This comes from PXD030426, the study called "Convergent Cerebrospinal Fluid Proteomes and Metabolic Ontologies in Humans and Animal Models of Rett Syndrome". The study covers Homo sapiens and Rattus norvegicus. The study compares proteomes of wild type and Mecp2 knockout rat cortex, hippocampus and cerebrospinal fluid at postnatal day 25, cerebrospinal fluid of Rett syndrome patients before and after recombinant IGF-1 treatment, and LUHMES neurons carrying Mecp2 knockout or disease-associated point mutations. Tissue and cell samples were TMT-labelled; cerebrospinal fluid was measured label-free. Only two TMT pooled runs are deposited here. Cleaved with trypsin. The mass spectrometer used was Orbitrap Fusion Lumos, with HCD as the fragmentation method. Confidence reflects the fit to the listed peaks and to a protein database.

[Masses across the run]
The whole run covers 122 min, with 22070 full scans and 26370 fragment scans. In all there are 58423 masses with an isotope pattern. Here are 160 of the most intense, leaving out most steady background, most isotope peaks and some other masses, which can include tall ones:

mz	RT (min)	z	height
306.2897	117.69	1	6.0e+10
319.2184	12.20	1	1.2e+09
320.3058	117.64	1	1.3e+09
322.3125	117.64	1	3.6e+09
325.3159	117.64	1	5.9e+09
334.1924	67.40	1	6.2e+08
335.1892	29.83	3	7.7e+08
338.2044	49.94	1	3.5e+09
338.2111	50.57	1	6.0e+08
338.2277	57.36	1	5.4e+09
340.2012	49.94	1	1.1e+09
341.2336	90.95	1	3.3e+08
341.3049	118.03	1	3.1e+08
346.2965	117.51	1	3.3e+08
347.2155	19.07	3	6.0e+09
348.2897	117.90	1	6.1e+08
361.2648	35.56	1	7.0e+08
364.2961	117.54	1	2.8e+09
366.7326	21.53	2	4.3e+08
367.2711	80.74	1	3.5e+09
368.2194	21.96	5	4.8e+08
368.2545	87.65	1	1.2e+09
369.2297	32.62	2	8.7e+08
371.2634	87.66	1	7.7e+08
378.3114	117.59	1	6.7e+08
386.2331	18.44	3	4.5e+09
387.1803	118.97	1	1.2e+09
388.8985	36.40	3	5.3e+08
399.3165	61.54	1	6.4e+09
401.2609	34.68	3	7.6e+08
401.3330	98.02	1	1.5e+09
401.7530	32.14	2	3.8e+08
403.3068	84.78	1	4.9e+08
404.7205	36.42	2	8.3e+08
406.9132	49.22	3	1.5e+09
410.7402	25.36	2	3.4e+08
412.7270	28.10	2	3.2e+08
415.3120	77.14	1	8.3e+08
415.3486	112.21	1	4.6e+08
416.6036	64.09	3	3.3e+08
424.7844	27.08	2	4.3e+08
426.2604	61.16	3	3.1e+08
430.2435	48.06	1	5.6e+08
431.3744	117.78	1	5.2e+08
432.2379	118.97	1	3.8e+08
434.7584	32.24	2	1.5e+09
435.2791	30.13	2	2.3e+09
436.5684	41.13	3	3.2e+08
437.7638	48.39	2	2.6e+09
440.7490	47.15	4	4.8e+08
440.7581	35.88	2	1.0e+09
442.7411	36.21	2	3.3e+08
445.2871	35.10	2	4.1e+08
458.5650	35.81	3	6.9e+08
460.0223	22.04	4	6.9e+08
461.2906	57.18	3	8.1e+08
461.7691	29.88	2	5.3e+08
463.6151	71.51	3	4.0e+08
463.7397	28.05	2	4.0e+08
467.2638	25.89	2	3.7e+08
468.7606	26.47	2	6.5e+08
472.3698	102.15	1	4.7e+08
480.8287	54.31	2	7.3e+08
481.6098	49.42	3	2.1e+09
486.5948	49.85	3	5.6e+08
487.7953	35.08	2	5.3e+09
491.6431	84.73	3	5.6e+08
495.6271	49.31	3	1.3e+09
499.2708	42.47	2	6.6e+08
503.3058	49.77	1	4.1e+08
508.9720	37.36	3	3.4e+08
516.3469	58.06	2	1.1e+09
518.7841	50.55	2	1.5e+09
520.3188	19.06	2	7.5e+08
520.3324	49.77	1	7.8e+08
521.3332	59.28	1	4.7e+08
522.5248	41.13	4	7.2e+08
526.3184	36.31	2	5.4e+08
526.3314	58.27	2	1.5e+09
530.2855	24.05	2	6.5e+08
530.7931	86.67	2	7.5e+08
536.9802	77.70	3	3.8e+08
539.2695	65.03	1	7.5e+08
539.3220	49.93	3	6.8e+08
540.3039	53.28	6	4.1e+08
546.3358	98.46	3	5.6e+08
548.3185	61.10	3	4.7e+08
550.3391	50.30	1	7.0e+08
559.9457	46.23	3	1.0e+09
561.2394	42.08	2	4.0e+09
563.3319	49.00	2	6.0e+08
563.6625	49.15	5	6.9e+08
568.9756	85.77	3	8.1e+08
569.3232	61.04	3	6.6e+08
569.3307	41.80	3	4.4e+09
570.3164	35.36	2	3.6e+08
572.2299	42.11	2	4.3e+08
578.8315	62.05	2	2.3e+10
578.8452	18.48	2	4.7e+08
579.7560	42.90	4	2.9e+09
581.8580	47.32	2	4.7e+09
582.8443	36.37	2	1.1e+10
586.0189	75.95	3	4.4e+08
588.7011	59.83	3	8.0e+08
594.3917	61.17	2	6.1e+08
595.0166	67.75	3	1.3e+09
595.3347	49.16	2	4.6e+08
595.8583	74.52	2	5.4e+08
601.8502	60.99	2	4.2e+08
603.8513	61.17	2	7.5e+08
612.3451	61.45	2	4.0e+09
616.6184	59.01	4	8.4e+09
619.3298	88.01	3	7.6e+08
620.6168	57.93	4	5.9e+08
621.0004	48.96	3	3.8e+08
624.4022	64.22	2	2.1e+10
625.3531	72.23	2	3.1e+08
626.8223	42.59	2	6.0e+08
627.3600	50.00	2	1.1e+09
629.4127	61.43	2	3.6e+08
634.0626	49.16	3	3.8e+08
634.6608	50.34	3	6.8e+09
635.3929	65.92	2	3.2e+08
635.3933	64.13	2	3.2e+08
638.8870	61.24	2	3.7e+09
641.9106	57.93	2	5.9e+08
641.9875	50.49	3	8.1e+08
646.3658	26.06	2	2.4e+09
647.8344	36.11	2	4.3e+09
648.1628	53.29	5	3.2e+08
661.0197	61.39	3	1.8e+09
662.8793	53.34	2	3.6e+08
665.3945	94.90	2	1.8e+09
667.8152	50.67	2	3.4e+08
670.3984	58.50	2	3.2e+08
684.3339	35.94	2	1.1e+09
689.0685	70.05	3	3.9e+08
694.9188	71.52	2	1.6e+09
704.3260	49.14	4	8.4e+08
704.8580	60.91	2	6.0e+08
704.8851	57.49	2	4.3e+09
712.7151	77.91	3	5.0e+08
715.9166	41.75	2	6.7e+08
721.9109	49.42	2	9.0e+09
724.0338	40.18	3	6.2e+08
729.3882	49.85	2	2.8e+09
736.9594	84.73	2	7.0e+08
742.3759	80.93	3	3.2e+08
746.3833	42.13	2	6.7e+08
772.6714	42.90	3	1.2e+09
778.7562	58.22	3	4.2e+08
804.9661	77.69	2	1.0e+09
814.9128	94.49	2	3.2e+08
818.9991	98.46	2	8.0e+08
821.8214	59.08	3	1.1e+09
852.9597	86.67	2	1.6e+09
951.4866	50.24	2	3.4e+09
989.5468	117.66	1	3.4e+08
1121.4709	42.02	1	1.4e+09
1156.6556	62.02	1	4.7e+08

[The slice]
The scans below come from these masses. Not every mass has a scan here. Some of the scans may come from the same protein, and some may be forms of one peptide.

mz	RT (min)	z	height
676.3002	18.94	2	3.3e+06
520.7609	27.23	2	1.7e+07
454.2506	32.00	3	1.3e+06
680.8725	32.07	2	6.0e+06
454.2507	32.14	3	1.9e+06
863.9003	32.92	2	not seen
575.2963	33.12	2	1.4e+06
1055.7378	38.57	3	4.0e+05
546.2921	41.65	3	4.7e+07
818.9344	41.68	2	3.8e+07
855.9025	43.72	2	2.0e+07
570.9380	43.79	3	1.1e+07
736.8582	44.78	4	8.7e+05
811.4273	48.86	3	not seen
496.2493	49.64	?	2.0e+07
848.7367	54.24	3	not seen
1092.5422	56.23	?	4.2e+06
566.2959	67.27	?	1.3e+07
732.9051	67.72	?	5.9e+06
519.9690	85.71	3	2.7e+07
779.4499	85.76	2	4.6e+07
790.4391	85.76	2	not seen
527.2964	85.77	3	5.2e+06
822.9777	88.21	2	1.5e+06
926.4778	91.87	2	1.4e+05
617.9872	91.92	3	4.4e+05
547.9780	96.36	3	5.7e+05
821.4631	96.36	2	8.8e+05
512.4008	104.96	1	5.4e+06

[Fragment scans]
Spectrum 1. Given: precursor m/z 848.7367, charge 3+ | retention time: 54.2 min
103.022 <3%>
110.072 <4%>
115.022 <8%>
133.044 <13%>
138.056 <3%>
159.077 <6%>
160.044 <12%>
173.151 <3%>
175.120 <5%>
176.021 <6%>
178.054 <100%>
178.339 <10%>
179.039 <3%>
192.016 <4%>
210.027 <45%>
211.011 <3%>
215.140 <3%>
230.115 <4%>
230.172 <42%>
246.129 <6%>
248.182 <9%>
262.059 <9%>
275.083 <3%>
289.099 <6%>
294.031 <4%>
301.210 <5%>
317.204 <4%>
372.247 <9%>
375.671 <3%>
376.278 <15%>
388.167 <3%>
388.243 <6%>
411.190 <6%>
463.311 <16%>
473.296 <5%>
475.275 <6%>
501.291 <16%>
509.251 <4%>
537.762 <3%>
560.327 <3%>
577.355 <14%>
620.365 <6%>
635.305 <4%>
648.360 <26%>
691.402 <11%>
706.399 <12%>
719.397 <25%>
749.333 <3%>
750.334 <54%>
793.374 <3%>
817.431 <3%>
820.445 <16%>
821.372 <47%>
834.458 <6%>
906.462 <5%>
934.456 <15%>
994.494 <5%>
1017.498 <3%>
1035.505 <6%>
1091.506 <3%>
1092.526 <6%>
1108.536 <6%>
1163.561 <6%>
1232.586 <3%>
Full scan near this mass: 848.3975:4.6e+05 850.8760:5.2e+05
Candidates:
1. (+229.16)-SASC(+57.02)DALTGAC(+57.02)LNC(+57.02)QENSK(+229.16) [99%]
From: Multiple epidermal growth factor-like domains protein 9 (MEGF9, Q9H1U4, Homo sapiens)
Annotation:
m/z 133.044: imm C(cam)
m/z 230.115: int TGA
m/z 230.172: intact tag
m/z 289.099: int GAC(+57.02)
m/z 317.204: b1
m/z 376.278: y1
m/z 388.167: int C(+57.02)LN
m/z 388.243: b2
m/z 463.311: y2
m/z 475.275: b3
m/z 560.327: y3-NH3
m/z 577.355: y3
m/z 635.305: b4
m/z 706.399: y4
m/z 750.334: b5
m/z 793.374: a6
m/z 817.431: y5-NH3
m/z 821.372: b6
m/z 834.458: y5
m/z 906.462: a7
m/z 934.456: b7
m/z 994.494: y6
m/z 1017.498: b8-H2O
m/z 1035.505: b8
m/z 1091.506: y7-NH3
m/z 1092.526: b9
m/z 1108.536: y7
m/z 1163.561: b10

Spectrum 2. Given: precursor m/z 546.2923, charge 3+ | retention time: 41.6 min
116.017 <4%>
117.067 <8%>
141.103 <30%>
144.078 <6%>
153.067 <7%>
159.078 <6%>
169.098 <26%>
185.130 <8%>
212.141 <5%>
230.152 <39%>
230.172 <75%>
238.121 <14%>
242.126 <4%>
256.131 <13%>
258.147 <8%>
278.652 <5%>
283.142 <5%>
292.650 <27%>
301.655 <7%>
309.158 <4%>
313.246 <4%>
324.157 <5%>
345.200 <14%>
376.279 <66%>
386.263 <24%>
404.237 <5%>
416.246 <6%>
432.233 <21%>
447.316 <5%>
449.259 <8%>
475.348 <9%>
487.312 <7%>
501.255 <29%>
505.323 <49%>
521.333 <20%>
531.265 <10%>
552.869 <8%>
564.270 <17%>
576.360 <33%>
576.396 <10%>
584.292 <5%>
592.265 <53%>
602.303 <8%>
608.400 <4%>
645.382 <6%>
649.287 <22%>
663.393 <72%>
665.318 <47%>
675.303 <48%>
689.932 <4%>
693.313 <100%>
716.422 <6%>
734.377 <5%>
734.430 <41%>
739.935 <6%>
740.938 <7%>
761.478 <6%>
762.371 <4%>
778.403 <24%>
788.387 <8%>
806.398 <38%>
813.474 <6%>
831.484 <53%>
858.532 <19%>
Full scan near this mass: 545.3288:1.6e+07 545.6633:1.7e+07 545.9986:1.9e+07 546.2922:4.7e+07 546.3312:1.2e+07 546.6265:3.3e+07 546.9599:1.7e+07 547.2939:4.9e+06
Candidates:
1. (+229.16)-DSC(+57.02)TLPASAEK(+229.16) [99%]
From: Complement component C7 (C7, P10643, Homo sapiens)
Annotation:
m/z 141.103: int PA-CO
m/z 159.078: int AS
m/z 169.098: int PA
m/z 230.172: intact tag
m/z 238.121: int PAS-H2O
m/z 256.131: int PAS
m/z 345.200: b1
m/z 376.279: y1
m/z 404.237: a2
m/z 416.246: y6²⁺
m/z 432.233: b2
m/z 487.312: y2-H2O
m/z 505.323: y2
m/z 564.270: a3
m/z 576.360: y3
m/z 592.265: b3
m/z 645.382: y4-H2O
m/z 663.393: y4
m/z 665.318: a4
m/z 675.303: b4-H2O
m/z 693.313: b4
m/z 716.422: y5-H2O
m/z 734.430: y5
m/z 778.403: a5
m/z 788.387: b5-H2O
m/z 806.398: b5
m/z 813.474: y6-H2O
m/z 831.484: y6

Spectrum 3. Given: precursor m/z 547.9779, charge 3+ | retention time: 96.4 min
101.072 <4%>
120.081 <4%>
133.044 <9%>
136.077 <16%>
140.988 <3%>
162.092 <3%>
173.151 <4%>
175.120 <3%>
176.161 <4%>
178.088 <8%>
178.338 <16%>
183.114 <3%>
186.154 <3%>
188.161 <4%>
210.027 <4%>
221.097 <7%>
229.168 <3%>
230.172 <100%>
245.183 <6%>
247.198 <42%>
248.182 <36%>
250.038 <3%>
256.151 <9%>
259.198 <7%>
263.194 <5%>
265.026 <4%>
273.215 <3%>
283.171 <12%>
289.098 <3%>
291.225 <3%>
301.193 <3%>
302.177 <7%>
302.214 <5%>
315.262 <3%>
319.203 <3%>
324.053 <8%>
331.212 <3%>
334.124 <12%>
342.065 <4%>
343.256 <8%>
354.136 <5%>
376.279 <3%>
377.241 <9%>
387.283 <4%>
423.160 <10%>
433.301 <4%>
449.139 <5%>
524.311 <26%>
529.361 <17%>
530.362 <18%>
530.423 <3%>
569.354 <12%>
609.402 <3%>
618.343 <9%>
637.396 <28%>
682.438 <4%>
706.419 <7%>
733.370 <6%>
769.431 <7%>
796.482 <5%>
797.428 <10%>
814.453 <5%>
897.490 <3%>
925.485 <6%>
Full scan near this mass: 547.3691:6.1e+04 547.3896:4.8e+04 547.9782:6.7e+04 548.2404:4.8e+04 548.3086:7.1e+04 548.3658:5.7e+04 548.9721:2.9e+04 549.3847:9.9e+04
Candidates:
1. (+229.16)-LPEINLDGMVGVR [90%]
From: UPF0764 protein C16orf89 (C16orf89, Q6UX73, Homo sapiens)
Annotation:
m/z 175.120: y1
m/z 230.172: intact tag
m/z 315.262: a1
m/z 331.212: y3
m/z 343.256: b1
m/z 569.354: b3
m/z 618.343: y6
m/z 682.438: b4
m/z 733.370: y7
m/z 796.482: b5

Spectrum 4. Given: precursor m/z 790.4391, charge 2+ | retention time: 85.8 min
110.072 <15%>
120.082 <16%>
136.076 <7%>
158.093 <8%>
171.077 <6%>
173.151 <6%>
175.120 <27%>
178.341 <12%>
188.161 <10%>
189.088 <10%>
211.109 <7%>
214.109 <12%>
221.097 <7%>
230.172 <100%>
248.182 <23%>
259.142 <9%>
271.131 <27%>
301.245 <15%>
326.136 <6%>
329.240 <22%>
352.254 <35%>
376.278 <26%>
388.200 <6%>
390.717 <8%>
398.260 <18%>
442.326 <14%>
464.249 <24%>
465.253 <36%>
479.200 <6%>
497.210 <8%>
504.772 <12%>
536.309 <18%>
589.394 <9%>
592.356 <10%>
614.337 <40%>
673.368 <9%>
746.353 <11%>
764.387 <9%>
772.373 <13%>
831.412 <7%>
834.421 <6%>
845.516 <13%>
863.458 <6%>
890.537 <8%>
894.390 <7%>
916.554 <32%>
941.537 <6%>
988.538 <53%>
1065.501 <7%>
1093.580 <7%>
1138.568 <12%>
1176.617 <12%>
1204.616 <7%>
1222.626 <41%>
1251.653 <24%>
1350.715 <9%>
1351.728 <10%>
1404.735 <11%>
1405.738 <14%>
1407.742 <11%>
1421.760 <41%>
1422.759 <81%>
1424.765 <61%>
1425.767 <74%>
Candidates:
1. (+229.16)-VLFYVDSEK(+229.16) with a sodium ion in place of a proton (+21.982 Da); the site is not settled [90%]
From: Complement component C7 (C7, P10643, Homo sapiens)
Annotation:
m/z 120.082: imm F
m/z 136.076: imm Y
m/z 230.172: intact tag
m/z 301.245: a1
m/z 329.240: b1
m/z 376.278: y1
m/z 442.326: b2
m/z 589.394: b3
m/z 592.356: y3
m/z 988.538: b6
m/z 1138.568: y7
m/z 1176.617: a8
m/z 1204.616: b8
m/z 1251.653: y8

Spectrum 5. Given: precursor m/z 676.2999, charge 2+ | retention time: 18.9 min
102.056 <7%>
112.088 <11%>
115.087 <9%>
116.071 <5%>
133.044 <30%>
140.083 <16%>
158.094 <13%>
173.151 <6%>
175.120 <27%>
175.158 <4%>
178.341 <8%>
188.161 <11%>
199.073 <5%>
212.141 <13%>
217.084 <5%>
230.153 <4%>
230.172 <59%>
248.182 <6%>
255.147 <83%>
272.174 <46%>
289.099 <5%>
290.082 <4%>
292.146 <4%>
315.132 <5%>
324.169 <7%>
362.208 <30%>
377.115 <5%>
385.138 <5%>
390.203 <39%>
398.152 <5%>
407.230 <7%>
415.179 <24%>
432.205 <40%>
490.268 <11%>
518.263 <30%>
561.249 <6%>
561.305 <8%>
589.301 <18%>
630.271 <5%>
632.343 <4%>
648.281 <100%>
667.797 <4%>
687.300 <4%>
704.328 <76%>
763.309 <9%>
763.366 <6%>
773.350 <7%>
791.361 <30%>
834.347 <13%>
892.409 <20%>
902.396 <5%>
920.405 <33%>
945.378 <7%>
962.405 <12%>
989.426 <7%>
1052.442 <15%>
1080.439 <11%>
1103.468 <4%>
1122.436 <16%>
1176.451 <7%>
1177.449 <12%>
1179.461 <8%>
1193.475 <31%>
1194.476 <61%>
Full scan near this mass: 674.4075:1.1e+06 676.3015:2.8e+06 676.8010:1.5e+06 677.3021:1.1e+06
Candidates:
1. (+229.16)-C(+57.02)QADSEC(+57.02)PR [99%]
From: WAP four-disulfide core domain protein 1 (WFDC1, Q9HC57, Homo sapiens)
Annotation:
m/z 102.056: imm E
m/z 112.088: imm R-NH3
m/z 133.044: imm C(cam)
m/z 158.094: y1-NH3
m/z 175.120: y1
m/z 199.073: int SE-H2O
m/z 217.084: int SE
m/z 230.172: intact tag
m/z 255.147: y2-NH3
m/z 272.174: y2
m/z 290.082: int EC(+57.02)
m/z 315.132: int QAD
m/z 362.208: a1
m/z 377.115: int SEC(+57.02)
m/z 390.203: b1
m/z 415.179: y3-NH3
m/z 432.205: y3
m/z 490.268: a2
m/z 518.263: b2
m/z 561.249: y4
m/z 561.305: a3
m/z 589.301: b3
m/z 630.271: y5-H2O
m/z 648.281: y5
m/z 667.797: parent-NH3²⁺
m/z 687.300: b4-NH3
m/z 704.328: b4
m/z 763.309: y6
m/z 763.366: a5
m/z 773.350: b5-H2O
m/z 791.361: b5
m/z 834.347: y7
m/z 892.409: a6
m/z 902.396: b6-H2O
m/z 920.405: b6
m/z 945.378: y8-NH3
m/z 962.405: y8
m/z 1052.442: a7
m/z 1080.439: b7

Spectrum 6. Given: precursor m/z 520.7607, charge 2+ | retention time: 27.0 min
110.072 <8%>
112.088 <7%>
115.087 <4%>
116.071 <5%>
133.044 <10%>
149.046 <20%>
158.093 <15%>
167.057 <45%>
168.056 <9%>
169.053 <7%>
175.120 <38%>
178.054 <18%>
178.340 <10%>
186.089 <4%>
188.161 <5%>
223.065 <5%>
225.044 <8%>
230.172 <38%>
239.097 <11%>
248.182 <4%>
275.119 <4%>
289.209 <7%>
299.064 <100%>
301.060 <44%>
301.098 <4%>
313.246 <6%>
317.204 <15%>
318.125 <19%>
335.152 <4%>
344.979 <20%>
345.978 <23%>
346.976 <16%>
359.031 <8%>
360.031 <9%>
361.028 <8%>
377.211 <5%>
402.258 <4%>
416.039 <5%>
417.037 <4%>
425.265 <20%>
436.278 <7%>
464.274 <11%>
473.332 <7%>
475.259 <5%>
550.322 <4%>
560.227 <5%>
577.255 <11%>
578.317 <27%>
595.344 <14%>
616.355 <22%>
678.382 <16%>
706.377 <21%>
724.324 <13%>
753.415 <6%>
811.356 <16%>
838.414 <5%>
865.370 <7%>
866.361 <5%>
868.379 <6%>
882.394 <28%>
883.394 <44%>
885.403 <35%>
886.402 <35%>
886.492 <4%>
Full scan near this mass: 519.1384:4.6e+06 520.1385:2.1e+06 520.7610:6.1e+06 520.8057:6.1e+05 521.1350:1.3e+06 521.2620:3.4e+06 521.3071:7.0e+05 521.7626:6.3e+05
Candidates:
1. (+229.16)-SFGGQC(+57.02)R [95%]
From: Complement component C7 (C7, P10643, Homo sapiens)
Annotation:
m/z 112.088: imm R-NH3
m/z 133.044: imm C(cam)
m/z 158.093: y1-NH3
m/z 175.120: y1
m/z 230.172: intact tag
m/z 289.209: a1
m/z 317.204: b1
m/z 318.125: y2-NH3
m/z 335.152: y2
m/z 436.278: a2
m/z 464.274: b2
m/z 550.322: a4
m/z 560.227: y5-NH3
m/z 577.255: y5
m/z 578.317: b4
m/z 678.382: a5
m/z 706.377: b5
m/z 724.324: y6

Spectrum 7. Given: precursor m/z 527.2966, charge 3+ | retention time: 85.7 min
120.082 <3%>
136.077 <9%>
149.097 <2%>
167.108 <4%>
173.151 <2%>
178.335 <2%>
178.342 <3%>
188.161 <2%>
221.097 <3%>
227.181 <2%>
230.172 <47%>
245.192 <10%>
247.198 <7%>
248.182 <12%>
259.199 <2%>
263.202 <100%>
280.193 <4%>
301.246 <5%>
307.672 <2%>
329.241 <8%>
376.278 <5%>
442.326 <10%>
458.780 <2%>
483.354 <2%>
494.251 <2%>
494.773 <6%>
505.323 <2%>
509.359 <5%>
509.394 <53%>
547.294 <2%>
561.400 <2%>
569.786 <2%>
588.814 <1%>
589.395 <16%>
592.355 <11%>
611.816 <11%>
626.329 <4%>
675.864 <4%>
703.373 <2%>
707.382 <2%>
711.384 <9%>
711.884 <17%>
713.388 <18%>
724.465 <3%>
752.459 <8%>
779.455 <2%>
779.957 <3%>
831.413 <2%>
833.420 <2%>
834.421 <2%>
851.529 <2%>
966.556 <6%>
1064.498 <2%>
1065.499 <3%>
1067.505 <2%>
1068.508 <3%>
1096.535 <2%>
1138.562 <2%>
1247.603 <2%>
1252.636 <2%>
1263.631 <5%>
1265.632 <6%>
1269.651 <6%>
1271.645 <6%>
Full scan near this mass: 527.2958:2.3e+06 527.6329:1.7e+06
Same neutral mass as scan 4, at another charge and at about the same time. The peaks in common include that scan's b1, b2, b3, y1, y3 and y7.
Candidates:
1. (+229.16)-VLFYVDSEK(+229.16) with a sodium ion in place of a proton (+21.982 Da); the site is not settled [90%]
From: Complement component C7 (C7, P10643, Homo sapiens)
Annotation:
m/z 120.082: imm F
m/z 136.077: imm Y
m/z 230.172: intact tag
m/z 301.246: a1
m/z 329.241: b1
m/z 376.278: y1
m/z 442.326: b2
m/z 505.323: y2
m/z 561.400: a3
m/z 569.786: y7²⁺
m/z 589.395: b3
m/z 592.355: y3
m/z 626.329: y8²⁺
m/z 724.465: a4
m/z 752.459: b4
m/z 851.529: b5
m/z 1138.562: y7

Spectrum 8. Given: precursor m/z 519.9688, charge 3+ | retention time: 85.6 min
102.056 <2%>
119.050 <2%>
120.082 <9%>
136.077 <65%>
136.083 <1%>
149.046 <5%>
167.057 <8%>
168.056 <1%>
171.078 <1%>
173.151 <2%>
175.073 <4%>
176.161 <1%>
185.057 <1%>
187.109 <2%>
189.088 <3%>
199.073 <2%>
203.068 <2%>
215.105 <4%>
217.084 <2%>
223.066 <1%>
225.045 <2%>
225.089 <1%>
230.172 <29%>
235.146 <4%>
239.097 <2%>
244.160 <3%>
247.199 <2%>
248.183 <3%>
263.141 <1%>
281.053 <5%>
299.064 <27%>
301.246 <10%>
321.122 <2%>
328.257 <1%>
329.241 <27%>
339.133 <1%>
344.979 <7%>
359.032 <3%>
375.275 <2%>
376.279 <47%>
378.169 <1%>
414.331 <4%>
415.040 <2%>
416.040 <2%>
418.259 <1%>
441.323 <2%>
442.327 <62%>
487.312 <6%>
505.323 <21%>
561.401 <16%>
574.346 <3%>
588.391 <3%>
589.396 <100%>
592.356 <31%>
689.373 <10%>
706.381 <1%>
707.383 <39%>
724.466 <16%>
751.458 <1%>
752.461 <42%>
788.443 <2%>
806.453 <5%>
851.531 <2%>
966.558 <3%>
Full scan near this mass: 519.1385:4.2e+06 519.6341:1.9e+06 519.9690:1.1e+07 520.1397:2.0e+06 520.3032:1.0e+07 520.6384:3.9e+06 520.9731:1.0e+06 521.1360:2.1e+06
Against scan 4, this peptide measures about 21.98 Da lighter. Recurring here: scan 4's b1, b2, b3, y1 and y3. Shifted by that mass: scan 4's b6 to 966.558.
Candidates:
1. (+229.16)-VLFYVDSEK(+229.16) [99%]
From: Complement component C7 (C7, P10643, Homo sapiens)
Annotation:
m/z 102.056: imm E
m/z 120.082: imm F
m/z 136.077: imm Y
m/z 175.073: int DS-CO
m/z 185.057: int DS-H2O
m/z 187.109: int VD-CO
m/z 189.088: int SE-CO
m/z 199.073: int SE-H2O
m/z 203.068: int DS
m/z 215.105: int VD
m/z 217.084: int SE
m/z 230.172: intact tag
m/z 235.146: int YV-CO
m/z 244.160: y2-H2O²⁺
m/z 263.141: int YV
m/z 301.246: a1
m/z 329.241: b1
m/z 376.279: y1
m/z 378.169: int YVD
m/z 414.331: a2
m/z 442.327: b2
m/z 487.312: y2-H2O
m/z 505.323: y2
m/z 561.401: a3
m/z 574.346: y3-H2O
m/z 589.396: b3
m/z 592.356: y3
m/z 689.373: y4-H2O
m/z 707.383: y4
m/z 724.466: a4
m/z 752.461: b4
m/z 788.443: y5-H2O
m/z 806.453: y5
m/z 851.531: b5
m/z 966.558: b6

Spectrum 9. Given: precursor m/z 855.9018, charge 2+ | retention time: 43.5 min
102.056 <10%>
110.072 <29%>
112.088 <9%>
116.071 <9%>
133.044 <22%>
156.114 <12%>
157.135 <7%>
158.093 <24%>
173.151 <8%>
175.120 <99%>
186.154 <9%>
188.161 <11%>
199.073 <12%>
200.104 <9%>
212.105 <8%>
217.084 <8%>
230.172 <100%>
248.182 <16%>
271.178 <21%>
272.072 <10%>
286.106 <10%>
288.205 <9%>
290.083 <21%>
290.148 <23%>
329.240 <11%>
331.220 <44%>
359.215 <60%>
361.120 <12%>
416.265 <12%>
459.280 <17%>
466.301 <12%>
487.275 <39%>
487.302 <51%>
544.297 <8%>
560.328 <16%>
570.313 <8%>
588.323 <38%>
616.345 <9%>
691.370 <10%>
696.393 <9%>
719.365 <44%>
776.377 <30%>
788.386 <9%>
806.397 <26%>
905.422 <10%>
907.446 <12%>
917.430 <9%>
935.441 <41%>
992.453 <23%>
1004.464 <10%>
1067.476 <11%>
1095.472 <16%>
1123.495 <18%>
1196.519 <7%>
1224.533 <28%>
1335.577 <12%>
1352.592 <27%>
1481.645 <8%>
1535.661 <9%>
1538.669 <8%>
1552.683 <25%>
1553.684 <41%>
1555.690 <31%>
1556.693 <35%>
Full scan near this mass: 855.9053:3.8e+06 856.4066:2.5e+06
Candidates:
1. (+229.16)-EQTMSEC(+57.02)EAGALR [99%]
From: Complement component C7 (C7, P10643, Homo sapiens)
Annotation:
m/z 102.056: imm E
m/z 112.088: imm R-NH3
m/z 133.044: imm C(cam)
m/z 158.093: y1-NH3
m/z 175.120: y1
m/z 199.073: int SE-H2O
m/z 200.104: int AGA
m/z 217.084: int SE
m/z 230.172: intact tag
m/z 271.178: y2-NH3
m/z 272.072: int EC(+57.02)-H2O
m/z 288.205: y2
m/z 290.083: int EC(+57.02)
m/z 331.220: a1
m/z 359.215: b1
m/z 361.120: int C(+57.02)EA
m/z 416.265: y4
m/z 459.280: a2
m/z 487.275: b2
m/z 487.302: y5
m/z 560.328: a3
m/z 570.313: b3-H2O
m/z 588.323: b3
m/z 616.345: y6
m/z 691.370: a4
m/z 719.365: b4
m/z 776.377: y7
m/z 788.386: b5-H2O
m/z 806.397: b5
m/z 905.422: y8
m/z 907.446: a6
m/z 917.430: b6-H2O
m/z 935.441: b6
m/z 992.453: y9
m/z 1067.476: a7
m/z 1095.472: b7
m/z 1123.495: y10
m/z 1224.533: y11
m/z 1335.577: y12-NH3

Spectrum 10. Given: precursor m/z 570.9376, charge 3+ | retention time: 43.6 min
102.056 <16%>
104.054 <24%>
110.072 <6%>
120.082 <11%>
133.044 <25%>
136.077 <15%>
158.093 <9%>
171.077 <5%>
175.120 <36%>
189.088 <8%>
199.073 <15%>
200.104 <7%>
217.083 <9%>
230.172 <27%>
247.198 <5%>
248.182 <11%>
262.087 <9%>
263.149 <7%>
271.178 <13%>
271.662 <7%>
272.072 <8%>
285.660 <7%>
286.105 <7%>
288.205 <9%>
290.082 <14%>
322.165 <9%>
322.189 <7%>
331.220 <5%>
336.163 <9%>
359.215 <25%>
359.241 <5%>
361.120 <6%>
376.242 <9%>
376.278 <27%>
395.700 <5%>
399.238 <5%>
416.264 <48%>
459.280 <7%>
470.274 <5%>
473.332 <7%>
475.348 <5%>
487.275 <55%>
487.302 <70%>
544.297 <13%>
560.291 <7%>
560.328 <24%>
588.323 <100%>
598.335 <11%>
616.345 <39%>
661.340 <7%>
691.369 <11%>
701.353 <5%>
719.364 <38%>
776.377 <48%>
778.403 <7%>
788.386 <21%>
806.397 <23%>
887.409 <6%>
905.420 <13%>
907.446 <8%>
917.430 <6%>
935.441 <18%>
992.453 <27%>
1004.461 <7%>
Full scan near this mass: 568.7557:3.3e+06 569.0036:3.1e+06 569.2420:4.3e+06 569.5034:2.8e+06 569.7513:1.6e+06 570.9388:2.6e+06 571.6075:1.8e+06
Same neutral mass as scan 9, in a different charge state and at about the same time. Recurring here: scan 9's y1, y2, y4, y5, y6, y7, y8 and y9.
Candidates:
1. (+229.16)-EQTMSEC(+57.02)EAGALR [99%]
From: Complement component C7 (C7, P10643, Homo sapiens)
Annotation:
m/z 102.056: imm E
m/z 104.054: imm M
m/z 133.044: imm C(cam)
m/z 158.093: y1-NH3
m/z 175.120: y1
m/z 189.088: int SE-CO
m/z 199.073: int SE-H2O
m/z 200.104: int AGA
m/z 217.083: int SE
m/z 230.172: intact tag
m/z 262.087: int EC(+57.02)-CO
m/z 271.178: y2-NH3
m/z 272.072: int EC(+57.02)-H2O
m/z 288.205: y2
m/z 290.082: int EC(+57.02)
m/z 331.220: a1
m/z 359.215: b1
m/z 359.241: y3
m/z 361.120: int C(+57.02)EA
m/z 399.238: y4-NH3
m/z 416.264: y4
m/z 459.280: a2
m/z 470.274: y5-NH3
m/z 487.275: b2
m/z 487.302: y5
m/z 560.328: a3
m/z 588.323: b3
m/z 598.335: y6-H2O
m/z 616.345: y6
m/z 691.369: a4
m/z 701.353: b4-H2O
m/z 719.364: b4
m/z 776.377: y7
m/z 778.403: a5
m/z 788.386: b5-H2O
m/z 806.397: b5
m/z 887.409: y8-H2O
m/z 905.420: y8
m/z 907.446: a6
m/z 917.430: b6-H2O
m/z 935.441: b6
m/z 992.453: y9

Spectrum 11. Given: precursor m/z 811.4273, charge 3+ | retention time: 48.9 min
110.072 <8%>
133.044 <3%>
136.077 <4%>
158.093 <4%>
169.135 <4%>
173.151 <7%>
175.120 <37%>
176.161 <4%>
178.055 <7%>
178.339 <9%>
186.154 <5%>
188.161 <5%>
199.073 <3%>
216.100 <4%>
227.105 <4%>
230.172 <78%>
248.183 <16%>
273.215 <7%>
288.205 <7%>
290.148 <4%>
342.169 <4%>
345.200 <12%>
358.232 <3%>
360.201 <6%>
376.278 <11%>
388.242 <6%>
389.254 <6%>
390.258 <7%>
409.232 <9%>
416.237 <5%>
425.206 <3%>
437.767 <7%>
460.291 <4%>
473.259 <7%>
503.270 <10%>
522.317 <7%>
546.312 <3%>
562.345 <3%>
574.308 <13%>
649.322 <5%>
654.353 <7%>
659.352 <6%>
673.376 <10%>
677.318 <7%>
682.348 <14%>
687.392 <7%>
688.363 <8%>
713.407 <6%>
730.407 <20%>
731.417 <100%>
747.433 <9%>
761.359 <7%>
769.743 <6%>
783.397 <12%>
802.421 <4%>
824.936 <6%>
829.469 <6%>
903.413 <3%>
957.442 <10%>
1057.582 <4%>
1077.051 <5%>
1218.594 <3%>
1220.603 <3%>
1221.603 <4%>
Candidates:
1. (+229.16)-DASAVGVIDK(+229.16)QEGSQEANR [99%]
From: Divergent protein kinase domain 2B (DIPK2B, Q9H7Y0, Homo sapiens)
Annotation:
m/z 158.093: y1-NH3
m/z 175.120: y1
m/z 230.172: intact tag
m/z 345.200: b1
m/z 360.201: y3
m/z 388.242: a2
m/z 416.237: b2
m/z 503.270: b3
m/z 546.312: a4
m/z 574.308: b4
m/z 673.376: b5
m/z 688.363: y10²⁺
m/z 761.359: y7
m/z 802.421: y12²⁺
m/z 829.469: b7
m/z 1057.582: b9

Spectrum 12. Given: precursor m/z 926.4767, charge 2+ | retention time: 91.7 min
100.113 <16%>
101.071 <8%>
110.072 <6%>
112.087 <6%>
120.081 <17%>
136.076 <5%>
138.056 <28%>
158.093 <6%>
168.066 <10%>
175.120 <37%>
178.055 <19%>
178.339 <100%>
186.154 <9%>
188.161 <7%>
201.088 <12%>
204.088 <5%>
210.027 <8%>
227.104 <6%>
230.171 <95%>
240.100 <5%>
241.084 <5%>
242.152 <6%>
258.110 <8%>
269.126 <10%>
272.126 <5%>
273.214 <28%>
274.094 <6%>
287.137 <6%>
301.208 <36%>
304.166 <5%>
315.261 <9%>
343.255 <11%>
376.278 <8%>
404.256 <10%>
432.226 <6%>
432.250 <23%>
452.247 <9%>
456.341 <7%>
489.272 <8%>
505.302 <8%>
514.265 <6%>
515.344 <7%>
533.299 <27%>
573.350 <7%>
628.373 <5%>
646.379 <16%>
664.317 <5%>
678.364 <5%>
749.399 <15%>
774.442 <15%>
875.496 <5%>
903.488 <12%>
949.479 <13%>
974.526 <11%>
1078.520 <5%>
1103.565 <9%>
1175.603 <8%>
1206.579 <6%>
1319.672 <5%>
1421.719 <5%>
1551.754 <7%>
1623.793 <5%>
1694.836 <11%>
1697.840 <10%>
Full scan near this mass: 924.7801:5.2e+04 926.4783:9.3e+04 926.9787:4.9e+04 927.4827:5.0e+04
Candidates:
1. (+229.16)-AMTLQEAEAFVGAER [99%]
From: Plexin-B2 (PLXNB2, O15031, Homo sapiens)
Annotation:
m/z 101.071: imm Q
m/z 112.087: imm R-NH3
m/z 120.081: imm F
m/z 158.093: y1-NH3
m/z 175.120: y1
m/z 201.088: int EA
m/z 230.171: intact tag
m/z 240.100: int QE-H2O
m/z 242.152: int LQ
m/z 258.110: int QE
m/z 272.126: int AEA
m/z 273.214: a1
m/z 287.137: y2-NH3
m/z 301.208: b1
m/z 304.166: y2
m/z 404.256: a2
m/z 432.226: y4
m/z 432.250: b2
m/z 505.302: a3
m/z 514.265: y5-NH3
m/z 533.299: b3
m/z 628.373: b4-H2O
m/z 646.379: b4
m/z 678.364: y6
m/z 749.399: y7
m/z 774.442: b5
m/z 875.496: a6
m/z 903.488: b6
m/z 949.479: y9
m/z 974.526: b7
m/z 1078.520: y10
m/z 1103.565: b8
m/z 1206.579: y11
m/z 1319.672: y12
m/z 1551.754: y14

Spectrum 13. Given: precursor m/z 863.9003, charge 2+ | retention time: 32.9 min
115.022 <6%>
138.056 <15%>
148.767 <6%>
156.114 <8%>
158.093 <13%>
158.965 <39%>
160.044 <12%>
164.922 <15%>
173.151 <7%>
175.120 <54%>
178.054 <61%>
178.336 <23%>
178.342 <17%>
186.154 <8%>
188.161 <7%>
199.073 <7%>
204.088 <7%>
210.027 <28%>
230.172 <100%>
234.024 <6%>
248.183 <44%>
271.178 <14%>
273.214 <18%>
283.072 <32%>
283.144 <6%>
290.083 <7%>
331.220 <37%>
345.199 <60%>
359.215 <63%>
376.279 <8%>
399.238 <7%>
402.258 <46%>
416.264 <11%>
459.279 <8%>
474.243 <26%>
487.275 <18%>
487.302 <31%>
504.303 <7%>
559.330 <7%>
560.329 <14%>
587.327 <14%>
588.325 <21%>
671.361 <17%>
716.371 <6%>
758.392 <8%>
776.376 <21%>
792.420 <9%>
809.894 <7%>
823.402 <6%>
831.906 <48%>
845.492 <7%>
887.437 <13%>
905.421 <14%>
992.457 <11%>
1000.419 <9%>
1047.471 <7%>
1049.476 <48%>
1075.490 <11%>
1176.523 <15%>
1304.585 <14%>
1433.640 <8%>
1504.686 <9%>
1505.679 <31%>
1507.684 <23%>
Relative to scan 10, the neutral mass is about 16.00 Da heavier. The peaks in common include that scan's b2, b3, y1, y4, y5, y7, y8 and y9.
Candidates:
1. (+229.16)-EQTM(+15.99)SEC(+57.02)EAGALR [99%]
From: Complement component C7 (C7, P10643, Homo sapiens)
Annotation:
m/z 158.093: y1-NH3
m/z 175.120: y1
m/z 230.172: intact tag
m/z 271.178: y2-NH3
m/z 331.220: a1
m/z 359.215: b1
m/z 399.238: y4-NH3
m/z 416.264: y4
m/z 459.279: a2
m/z 487.275: b2
m/z 487.302: y5
m/z 560.329: a3
m/z 588.325: b3
m/z 671.361: b4-CH4SO
m/z 758.392: b5-CH4SO
m/z 776.376: y7
m/z 831.906: parent-CH4SO²⁺
m/z 887.437: b6-CH4SO
m/z 905.421: y8
m/z 992.457: y9
m/z 1047.471: b7-CH4SO
m/z 1075.490: y10-CH4SO

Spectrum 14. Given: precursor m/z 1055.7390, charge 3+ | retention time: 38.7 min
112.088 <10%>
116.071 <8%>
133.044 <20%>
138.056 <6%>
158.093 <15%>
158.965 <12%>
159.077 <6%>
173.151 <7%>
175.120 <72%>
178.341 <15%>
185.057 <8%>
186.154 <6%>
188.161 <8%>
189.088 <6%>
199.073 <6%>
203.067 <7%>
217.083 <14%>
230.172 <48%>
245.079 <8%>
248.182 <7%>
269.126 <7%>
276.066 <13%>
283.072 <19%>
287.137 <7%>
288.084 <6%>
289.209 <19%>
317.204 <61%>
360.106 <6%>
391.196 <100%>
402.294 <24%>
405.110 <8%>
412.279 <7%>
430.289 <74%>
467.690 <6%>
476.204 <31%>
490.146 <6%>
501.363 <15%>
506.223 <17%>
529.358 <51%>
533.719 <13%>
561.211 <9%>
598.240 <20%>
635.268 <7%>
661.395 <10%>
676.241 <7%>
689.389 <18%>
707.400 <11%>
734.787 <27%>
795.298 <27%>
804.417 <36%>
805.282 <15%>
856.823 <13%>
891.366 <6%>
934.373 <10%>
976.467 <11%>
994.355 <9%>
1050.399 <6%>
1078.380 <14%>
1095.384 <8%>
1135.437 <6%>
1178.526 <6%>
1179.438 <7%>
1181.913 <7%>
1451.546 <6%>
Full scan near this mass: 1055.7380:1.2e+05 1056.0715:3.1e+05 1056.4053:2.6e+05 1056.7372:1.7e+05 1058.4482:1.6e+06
Candidates:
1. (+229.16)-SLVC(+57.02)N(+0.98)GDSDC(+57.02)DEDSADEDRC(+57.02)EDSER [99%]
From: Complement component C7 (C7, P10643, Homo sapiens)
Annotation:
m/z 112.088: imm R-NH3
m/z 133.044: imm C(cam)
m/z 158.093: y1-NH3
m/z 159.077: int SA
m/z 175.120: y1
m/z 185.057: int DS-H2O
m/z 189.088: int SE-CO
m/z 199.073: int SE-H2O
m/z 203.067: int DS
m/z 217.083: int SE
m/z 230.172: intact tag
m/z 245.079: int DE
m/z 276.066: int C(+57.02)N(+0.98)
m/z 287.137: y2-NH3
m/z 288.084: int N(+0.98)GD
m/z 289.209: a1
m/z 317.204: b1
m/z 360.106: int DED
m/z 391.196: y3
m/z 402.294: a2
m/z 405.110: int C(+57.02)DE
m/z 412.279: b2-H2O
m/z 430.289: b2
m/z 467.690: y7-NH3²⁺
m/z 476.204: y7²⁺
m/z 501.363: a3
m/z 506.223: y4
m/z 529.358: b3
m/z 533.719: y8²⁺
m/z 561.211: int EDRC(+57.02)
m/z 598.240: y9²⁺
m/z 635.268: y5
m/z 661.395: a4
m/z 689.389: b4
m/z 734.787: y12²⁺
m/z 795.298: y6
m/z 804.417: b5
m/z 856.823: y14²⁺
m/z 934.373: y7-NH3
m/z 976.467: b7
m/z 994.355: y16²⁺
m/z 1095.384: y18²⁺
m/z 1178.526: b9
m/z 1451.546: y12-NH3

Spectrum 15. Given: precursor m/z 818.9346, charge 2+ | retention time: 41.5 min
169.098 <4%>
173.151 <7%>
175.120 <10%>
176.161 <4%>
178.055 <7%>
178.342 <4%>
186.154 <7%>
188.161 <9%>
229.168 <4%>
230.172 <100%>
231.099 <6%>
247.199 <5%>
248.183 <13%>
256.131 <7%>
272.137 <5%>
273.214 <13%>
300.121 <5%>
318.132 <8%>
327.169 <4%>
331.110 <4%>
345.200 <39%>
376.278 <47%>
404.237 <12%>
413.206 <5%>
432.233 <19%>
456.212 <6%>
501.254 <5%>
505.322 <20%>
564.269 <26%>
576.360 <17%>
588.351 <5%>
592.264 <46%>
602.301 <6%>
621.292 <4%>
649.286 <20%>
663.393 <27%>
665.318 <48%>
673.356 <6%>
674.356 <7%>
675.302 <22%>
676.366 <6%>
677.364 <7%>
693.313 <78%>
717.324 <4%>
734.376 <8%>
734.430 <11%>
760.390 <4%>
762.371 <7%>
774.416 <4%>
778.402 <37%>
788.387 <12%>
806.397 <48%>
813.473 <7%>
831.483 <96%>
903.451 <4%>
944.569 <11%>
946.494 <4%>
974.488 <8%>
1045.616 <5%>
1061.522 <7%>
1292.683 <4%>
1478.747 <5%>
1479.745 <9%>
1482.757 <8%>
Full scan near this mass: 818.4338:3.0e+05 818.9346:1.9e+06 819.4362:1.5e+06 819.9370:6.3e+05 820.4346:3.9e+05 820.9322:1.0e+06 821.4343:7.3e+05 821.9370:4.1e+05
Same neutral mass as scan 2, in a different charge state and at about the same time. Shared peaks include that scan's b4, b5, y1, y2, y3, y4, y5 and y6.
Candidates:
1. (+229.16)-DSC(+57.02)TLPASAEK(+229.16) [99%]
From: Complement component C7 (C7, P10643, Homo sapiens)
Annotation:
m/z 169.098: int PA
m/z 230.172: intact tag
m/z 256.131: int PAS
m/z 327.169: int PASA
m/z 345.200: b1
m/z 376.278: y1
m/z 404.237: a2
m/z 432.233: b2
m/z 456.212: int PASAE
m/z 505.322: y2
m/z 564.269: a3
m/z 576.360: y3
m/z 592.264: b3
m/z 663.393: y4
m/z 665.318: a4
m/z 675.302: b4-H2O
m/z 693.313: b4
m/z 734.430: y5
m/z 778.402: a5
m/z 788.387: b5-H2O
m/z 806.397: b5
m/z 813.473: y6-H2O
m/z 831.483: y6
m/z 903.451: b6
m/z 944.569: y7
m/z 946.494: a7
m/z 974.488: b7
m/z 1045.616: y8
m/z 1061.522: b8
m/z 1292.683: y10

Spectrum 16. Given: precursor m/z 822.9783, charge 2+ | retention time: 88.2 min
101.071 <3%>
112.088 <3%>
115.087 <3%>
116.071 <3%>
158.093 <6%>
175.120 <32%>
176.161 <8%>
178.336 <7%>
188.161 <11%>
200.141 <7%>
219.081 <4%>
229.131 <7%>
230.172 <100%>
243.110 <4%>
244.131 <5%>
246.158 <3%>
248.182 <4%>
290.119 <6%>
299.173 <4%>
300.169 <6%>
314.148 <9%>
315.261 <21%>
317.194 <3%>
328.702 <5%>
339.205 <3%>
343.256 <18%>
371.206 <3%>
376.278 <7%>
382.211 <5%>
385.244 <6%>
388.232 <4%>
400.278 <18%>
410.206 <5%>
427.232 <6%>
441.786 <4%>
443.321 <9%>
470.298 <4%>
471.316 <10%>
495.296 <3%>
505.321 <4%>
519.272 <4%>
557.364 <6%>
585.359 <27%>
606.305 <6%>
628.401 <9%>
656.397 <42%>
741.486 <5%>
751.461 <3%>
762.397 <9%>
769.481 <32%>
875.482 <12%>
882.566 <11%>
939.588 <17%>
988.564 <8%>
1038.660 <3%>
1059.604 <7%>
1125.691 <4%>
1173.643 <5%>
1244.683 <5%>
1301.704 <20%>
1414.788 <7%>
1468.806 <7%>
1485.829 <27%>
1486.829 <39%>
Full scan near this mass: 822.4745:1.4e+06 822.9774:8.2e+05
Candidates:
1. (+229.16)-LQNAIDASPEK(+229.16) selected as M+1 [55%]
2. (+229.16)-LQNIADASPEK(+229.16) selected as M+1 [20%]
Annotation under the best match:
m/z 101.071: imm Q
m/z 230.172: intact tag
m/z 299.173: int NAI
m/z 314.148: int QNA
m/z 315.261: a1
m/z 343.256: b1
m/z 376.278: y1
m/z 427.232: int QNAI
m/z 443.321: a2
m/z 471.316: b2
m/z 505.321: y2
m/z 557.364: a3
m/z 585.359: b3
m/z 628.401: a4
m/z 656.397: b4
m/z 741.486: a5
m/z 769.481: b5
m/z 875.482: y6
m/z 988.564: y7
m/z 1059.604: y8
m/z 1173.643: y9
m/z 1301.704: y10

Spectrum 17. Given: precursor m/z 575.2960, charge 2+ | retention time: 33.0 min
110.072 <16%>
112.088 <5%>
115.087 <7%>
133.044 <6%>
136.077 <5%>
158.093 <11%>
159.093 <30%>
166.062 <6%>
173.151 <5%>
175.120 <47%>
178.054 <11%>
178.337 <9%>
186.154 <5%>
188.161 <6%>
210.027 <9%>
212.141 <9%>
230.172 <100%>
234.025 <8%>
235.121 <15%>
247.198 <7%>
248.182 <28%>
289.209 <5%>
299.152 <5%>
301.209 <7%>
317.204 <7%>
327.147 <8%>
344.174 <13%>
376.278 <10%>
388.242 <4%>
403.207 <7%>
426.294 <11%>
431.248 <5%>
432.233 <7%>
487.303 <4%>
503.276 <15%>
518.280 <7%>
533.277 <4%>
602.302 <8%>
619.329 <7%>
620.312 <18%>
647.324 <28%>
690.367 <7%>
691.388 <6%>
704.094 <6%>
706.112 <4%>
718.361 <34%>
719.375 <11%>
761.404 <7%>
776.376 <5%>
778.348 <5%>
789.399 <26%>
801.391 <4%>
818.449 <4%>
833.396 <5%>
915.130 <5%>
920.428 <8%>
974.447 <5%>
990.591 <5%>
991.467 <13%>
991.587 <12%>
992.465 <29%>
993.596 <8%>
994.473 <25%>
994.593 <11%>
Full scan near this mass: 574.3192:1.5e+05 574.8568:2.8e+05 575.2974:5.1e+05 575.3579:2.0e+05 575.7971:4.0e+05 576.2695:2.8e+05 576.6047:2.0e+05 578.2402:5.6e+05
Candidates:
1. (+229.16)-SNSEAAWR [99%]
From: Contactin-associated protein-like 5 (CNTNAP5, Q8WYK1, Homo sapiens) (or a close relative)
Annotation:
m/z 112.088: imm R-NH3
m/z 158.093: y1-NH3
m/z 159.093: imm W
m/z 175.120: y1
m/z 230.172: intact tag
m/z 289.209: a1
m/z 317.204: b1
m/z 344.174: y2-NH3
m/z 431.248: b2
m/z 503.276: y4
m/z 518.280: b3
m/z 619.329: a4
m/z 647.324: b4
m/z 690.367: a5
m/z 718.361: b5
m/z 761.404: a6
m/z 789.399: b6
m/z 833.396: y7

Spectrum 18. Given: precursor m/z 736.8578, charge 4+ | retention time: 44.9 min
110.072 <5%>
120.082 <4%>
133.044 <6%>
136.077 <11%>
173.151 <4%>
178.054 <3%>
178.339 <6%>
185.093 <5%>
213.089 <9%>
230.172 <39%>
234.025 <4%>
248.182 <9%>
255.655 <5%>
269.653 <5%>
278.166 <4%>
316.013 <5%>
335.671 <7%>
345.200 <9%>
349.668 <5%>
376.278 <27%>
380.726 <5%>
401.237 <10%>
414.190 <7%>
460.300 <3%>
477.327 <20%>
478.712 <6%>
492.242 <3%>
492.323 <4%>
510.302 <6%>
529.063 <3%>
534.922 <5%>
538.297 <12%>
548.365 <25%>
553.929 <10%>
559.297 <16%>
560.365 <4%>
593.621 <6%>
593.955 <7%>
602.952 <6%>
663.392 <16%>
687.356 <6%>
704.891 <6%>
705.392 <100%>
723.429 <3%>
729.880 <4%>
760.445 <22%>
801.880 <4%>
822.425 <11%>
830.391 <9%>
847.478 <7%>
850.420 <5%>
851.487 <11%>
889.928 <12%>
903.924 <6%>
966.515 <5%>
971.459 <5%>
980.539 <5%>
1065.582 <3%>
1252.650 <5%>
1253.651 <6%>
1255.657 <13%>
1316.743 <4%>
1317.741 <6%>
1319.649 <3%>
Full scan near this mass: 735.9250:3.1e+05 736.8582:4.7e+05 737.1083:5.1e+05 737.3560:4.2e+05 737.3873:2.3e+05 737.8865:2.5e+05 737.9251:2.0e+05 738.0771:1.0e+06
Candidates:
1. (+229.16)-GNHC(+57.02)EEC(+57.02)K(+229.16)EGFYQSPDATK(+229.16) [99%]
From: Multiple epidermal growth factor-like domains protein 9 (MEGF9, Q9H1U4, Homo sapiens)
Annotation:
m/z 110.072: imm H
m/z 120.082: imm F
m/z 133.044: imm C(cam)
m/z 136.077: imm Y
m/z 230.172: intact tag
m/z 269.653: b3²⁺
m/z 349.668: b4²⁺
m/z 376.278: y1
m/z 380.726: y5²⁺
m/z 401.237: b2
m/z 414.190: b5²⁺
m/z 460.300: y2-NH3
m/z 477.327: y2
m/z 478.712: b6²⁺
m/z 510.302: a3
m/z 534.922: b9³⁺
m/z 538.297: b3
m/z 548.365: y3
m/z 553.929: b10³⁺
m/z 602.952: b11³⁺
m/z 663.392: y4
m/z 760.445: y5
m/z 801.880: b9²⁺
m/z 830.391: b10²⁺
m/z 847.478: y6
m/z 903.924: b11²⁺

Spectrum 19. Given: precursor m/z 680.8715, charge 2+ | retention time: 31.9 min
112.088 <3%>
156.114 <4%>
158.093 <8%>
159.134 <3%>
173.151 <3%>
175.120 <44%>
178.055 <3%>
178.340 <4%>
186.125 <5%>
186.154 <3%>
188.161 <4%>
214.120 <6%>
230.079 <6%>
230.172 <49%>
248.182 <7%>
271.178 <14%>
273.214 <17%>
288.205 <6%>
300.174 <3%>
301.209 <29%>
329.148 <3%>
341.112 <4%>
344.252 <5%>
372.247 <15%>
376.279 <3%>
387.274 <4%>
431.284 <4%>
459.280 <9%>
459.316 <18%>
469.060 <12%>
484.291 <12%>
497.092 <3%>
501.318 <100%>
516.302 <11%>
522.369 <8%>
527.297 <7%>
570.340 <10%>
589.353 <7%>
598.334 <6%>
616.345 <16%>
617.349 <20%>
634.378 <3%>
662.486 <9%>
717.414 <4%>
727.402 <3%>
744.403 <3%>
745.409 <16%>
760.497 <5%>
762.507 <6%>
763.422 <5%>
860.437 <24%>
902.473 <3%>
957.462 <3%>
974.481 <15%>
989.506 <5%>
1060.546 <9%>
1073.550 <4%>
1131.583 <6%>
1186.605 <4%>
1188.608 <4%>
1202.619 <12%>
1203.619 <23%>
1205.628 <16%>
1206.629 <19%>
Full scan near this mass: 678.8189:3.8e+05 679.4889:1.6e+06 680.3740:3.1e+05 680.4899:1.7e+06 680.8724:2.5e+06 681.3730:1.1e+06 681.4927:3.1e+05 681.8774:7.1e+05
Candidates:
1. (+229.16)-AASGTQN(+0.98)NVLR [99%]
From: Complement component C7 (C7, P10643, Homo sapiens)
Annotation:
m/z 112.088: imm R-NH3
m/z 158.093: y1-NH3
m/z 175.120: y1
m/z 186.125: int NV-CO
m/z 214.120: int NV
m/z 230.079: int N(+0.98)N
m/z 230.172: intact tag
m/z 271.178: y2-NH3
m/z 273.214: a1
m/z 288.205: y2
m/z 301.209: b1
m/z 329.148: int N(+0.98)NV
m/z 344.252: a2
m/z 372.247: b2
m/z 387.274: y3
m/z 431.284: a3
m/z 459.280: b3
m/z 484.291: y4-NH3
m/z 501.318: y4
m/z 516.302: b4
m/z 589.353: a5
m/z 616.345: y5
m/z 617.349: b5
m/z 717.414: a6
m/z 727.402: b6-H2O
m/z 744.403: y6
m/z 745.409: b6
m/z 860.437: b7
m/z 902.473: y8
m/z 957.462: b8-NH3
m/z 974.481: b8
m/z 989.506: y9
m/z 1060.546: y10
m/z 1073.550: b9

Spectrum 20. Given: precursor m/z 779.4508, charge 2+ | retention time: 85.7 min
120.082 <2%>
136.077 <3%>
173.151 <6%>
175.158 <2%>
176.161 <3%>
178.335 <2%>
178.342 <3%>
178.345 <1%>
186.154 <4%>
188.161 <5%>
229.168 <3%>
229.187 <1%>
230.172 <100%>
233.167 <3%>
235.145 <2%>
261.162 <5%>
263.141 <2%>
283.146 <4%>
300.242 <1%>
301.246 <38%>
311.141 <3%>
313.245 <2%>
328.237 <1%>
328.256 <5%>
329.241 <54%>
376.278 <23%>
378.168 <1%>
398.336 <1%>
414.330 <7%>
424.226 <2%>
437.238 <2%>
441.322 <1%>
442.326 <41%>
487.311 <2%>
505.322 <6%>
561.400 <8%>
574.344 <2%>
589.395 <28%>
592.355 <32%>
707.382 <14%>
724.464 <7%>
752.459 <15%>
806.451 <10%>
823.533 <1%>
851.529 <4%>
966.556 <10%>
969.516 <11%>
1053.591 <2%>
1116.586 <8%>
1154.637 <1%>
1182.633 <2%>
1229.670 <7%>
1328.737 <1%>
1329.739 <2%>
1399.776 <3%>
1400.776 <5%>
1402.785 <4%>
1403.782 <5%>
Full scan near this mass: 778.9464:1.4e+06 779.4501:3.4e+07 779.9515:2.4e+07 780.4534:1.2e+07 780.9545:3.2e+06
The same neutral mass as scan 8, in a different charge state and at about the same time. Shared peaks include that scan's b4, b5, b6, y1, y2, y3, y4 and y5.
Candidates:
1. (+229.16)-VLFYVDSEK(+229.16) [99%]
From: Complement component C7 (C7, P10643, Homo sapiens)
Annotation:
m/z 120.082: imm F
m/z 136.077: imm Y
m/z 230.172: intact tag
m/z 233.167: int LF-CO
m/z 235.145: int YV-CO
m/z 261.162: int LF
m/z 263.141: int YV
m/z 283.146: int FY-CO
m/z 301.246: a1
m/z 311.141: int FY
m/z 329.241: b1
m/z 376.278: y1
m/z 378.168: int YVD
m/z 414.330: a2
m/z 424.226: int LFY
m/z 442.326: b2
m/z 487.311: y2-H2O
m/z 505.322: y2
m/z 561.400: a3
m/z 574.344: y3-H2O
m/z 589.395: b3
m/z 592.355: y3
m/z 707.382: y4
m/z 724.464: a4
m/z 752.459: b4
m/z 806.451: y5
m/z 823.533: a5
m/z 851.529: b5
m/z 966.556: b6
m/z 969.516: y6
m/z 1053.591: b7
m/z 1116.586: y7
m/z 1154.637: a8
m/z 1182.633: b8
m/z 1229.670: y8

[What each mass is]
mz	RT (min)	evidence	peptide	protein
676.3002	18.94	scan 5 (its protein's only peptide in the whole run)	(+229.16)-C(+57.02)QADSEC(+57.02)PR	WFDC1 (rests on one peptide)
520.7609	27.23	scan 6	(+229.16)-SFGGQC(+57.02)R	C7
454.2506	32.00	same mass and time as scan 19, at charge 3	(+229.16)-AASGTQN(+0.98)NVLR	C7
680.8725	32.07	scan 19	(+229.16)-AASGTQN(+0.98)NVLR	C7
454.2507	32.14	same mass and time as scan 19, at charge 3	(+229.16)-AASGTQN(+0.98)NVLR	C7
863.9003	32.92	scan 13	(+229.16)-EQTM(+15.99)SEC(+57.02)EAGALR	C7
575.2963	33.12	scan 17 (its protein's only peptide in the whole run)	(+229.16)-SNSEAAWR	CNTNAP5 (or a close relative) (rests on one peptide)
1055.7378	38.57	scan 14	(+229.16)-SLVC(+57.02)N(+0.98)GDSDC(+57.02)DEDSADEDRC(+57.02)EDSER	C7
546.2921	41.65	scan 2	(+229.16)-DSC(+57.02)TLPASAEK(+229.16)	C7
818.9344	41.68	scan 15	(+229.16)-DSC(+57.02)TLPASAEK(+229.16)	C7
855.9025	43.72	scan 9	(+229.16)-EQTMSEC(+57.02)EAGALR	C7
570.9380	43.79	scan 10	(+229.16)-EQTMSEC(+57.02)EAGALR	C7
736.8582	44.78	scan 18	(+229.16)-GNHC(+57.02)EEC(+57.02)K(+229.16)EGFYQSPDATK(+229.16)	MEGF9
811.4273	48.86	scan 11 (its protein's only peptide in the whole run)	(+229.16)-DASAVGVIDK(+229.16)QEGSQEANR	DIPK2B (rests on one peptide)
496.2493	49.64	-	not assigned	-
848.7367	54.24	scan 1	(+229.16)-SASC(+57.02)DALTGAC(+57.02)LNC(+57.02)QENSK(+229.16)	MEGF9
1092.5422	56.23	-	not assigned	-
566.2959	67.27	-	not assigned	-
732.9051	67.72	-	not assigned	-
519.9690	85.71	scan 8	(+229.16)-VLFYVDSEK(+229.16)	C7
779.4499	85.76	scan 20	(+229.16)-VLFYVDSEK(+229.16)	C7
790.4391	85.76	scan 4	(+229.16)-VLFYVDSEK(+229.16) plus a sodium ion in place of a proton (+21.982 Da), site not determined	C7
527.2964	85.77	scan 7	(+229.16)-VLFYVDSEK(+229.16), carrying a sodium ion in place of a proton (+21.982 Da) at an undetermined site	C7
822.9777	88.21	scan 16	(+229.16)-LQNAIDASPEK(+229.16) selected as M+1 (uncertain)	-
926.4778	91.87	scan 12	(+229.16)-AMTLQEAEAFVGAER	PLXNB2
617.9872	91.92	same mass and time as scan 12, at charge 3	(+229.16)-AMTLQEAEAFVGAER	PLXNB2
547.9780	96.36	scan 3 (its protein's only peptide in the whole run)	(+229.16)-LPEINLDGMVGVR	C16orf89 (rests on one peptide)
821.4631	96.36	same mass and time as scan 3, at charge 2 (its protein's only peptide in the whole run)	(+229.16)-LPEINLDGMVGVR	C16orf89 (rests on one peptide)
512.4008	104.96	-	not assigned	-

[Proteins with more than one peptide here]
- Scans 1 and 18: 2 peptides of Multiple epidermal growth factor-like domains protein 9 (MEGF9, Q9H1U4, Homo sapiens). These scans cover residues 307-344 of its 602 residues.
- Scans 2, 4, 6, 7, 8, 9, 10, 13, 14, 15, 19 and 20: 6 peptides of Complement component C7 (C7, P10643, Homo sapiens). These scans cover residues 100-124, 160-166, 315-323, 362-372, 761-771 and 812-824 of its 843 residues.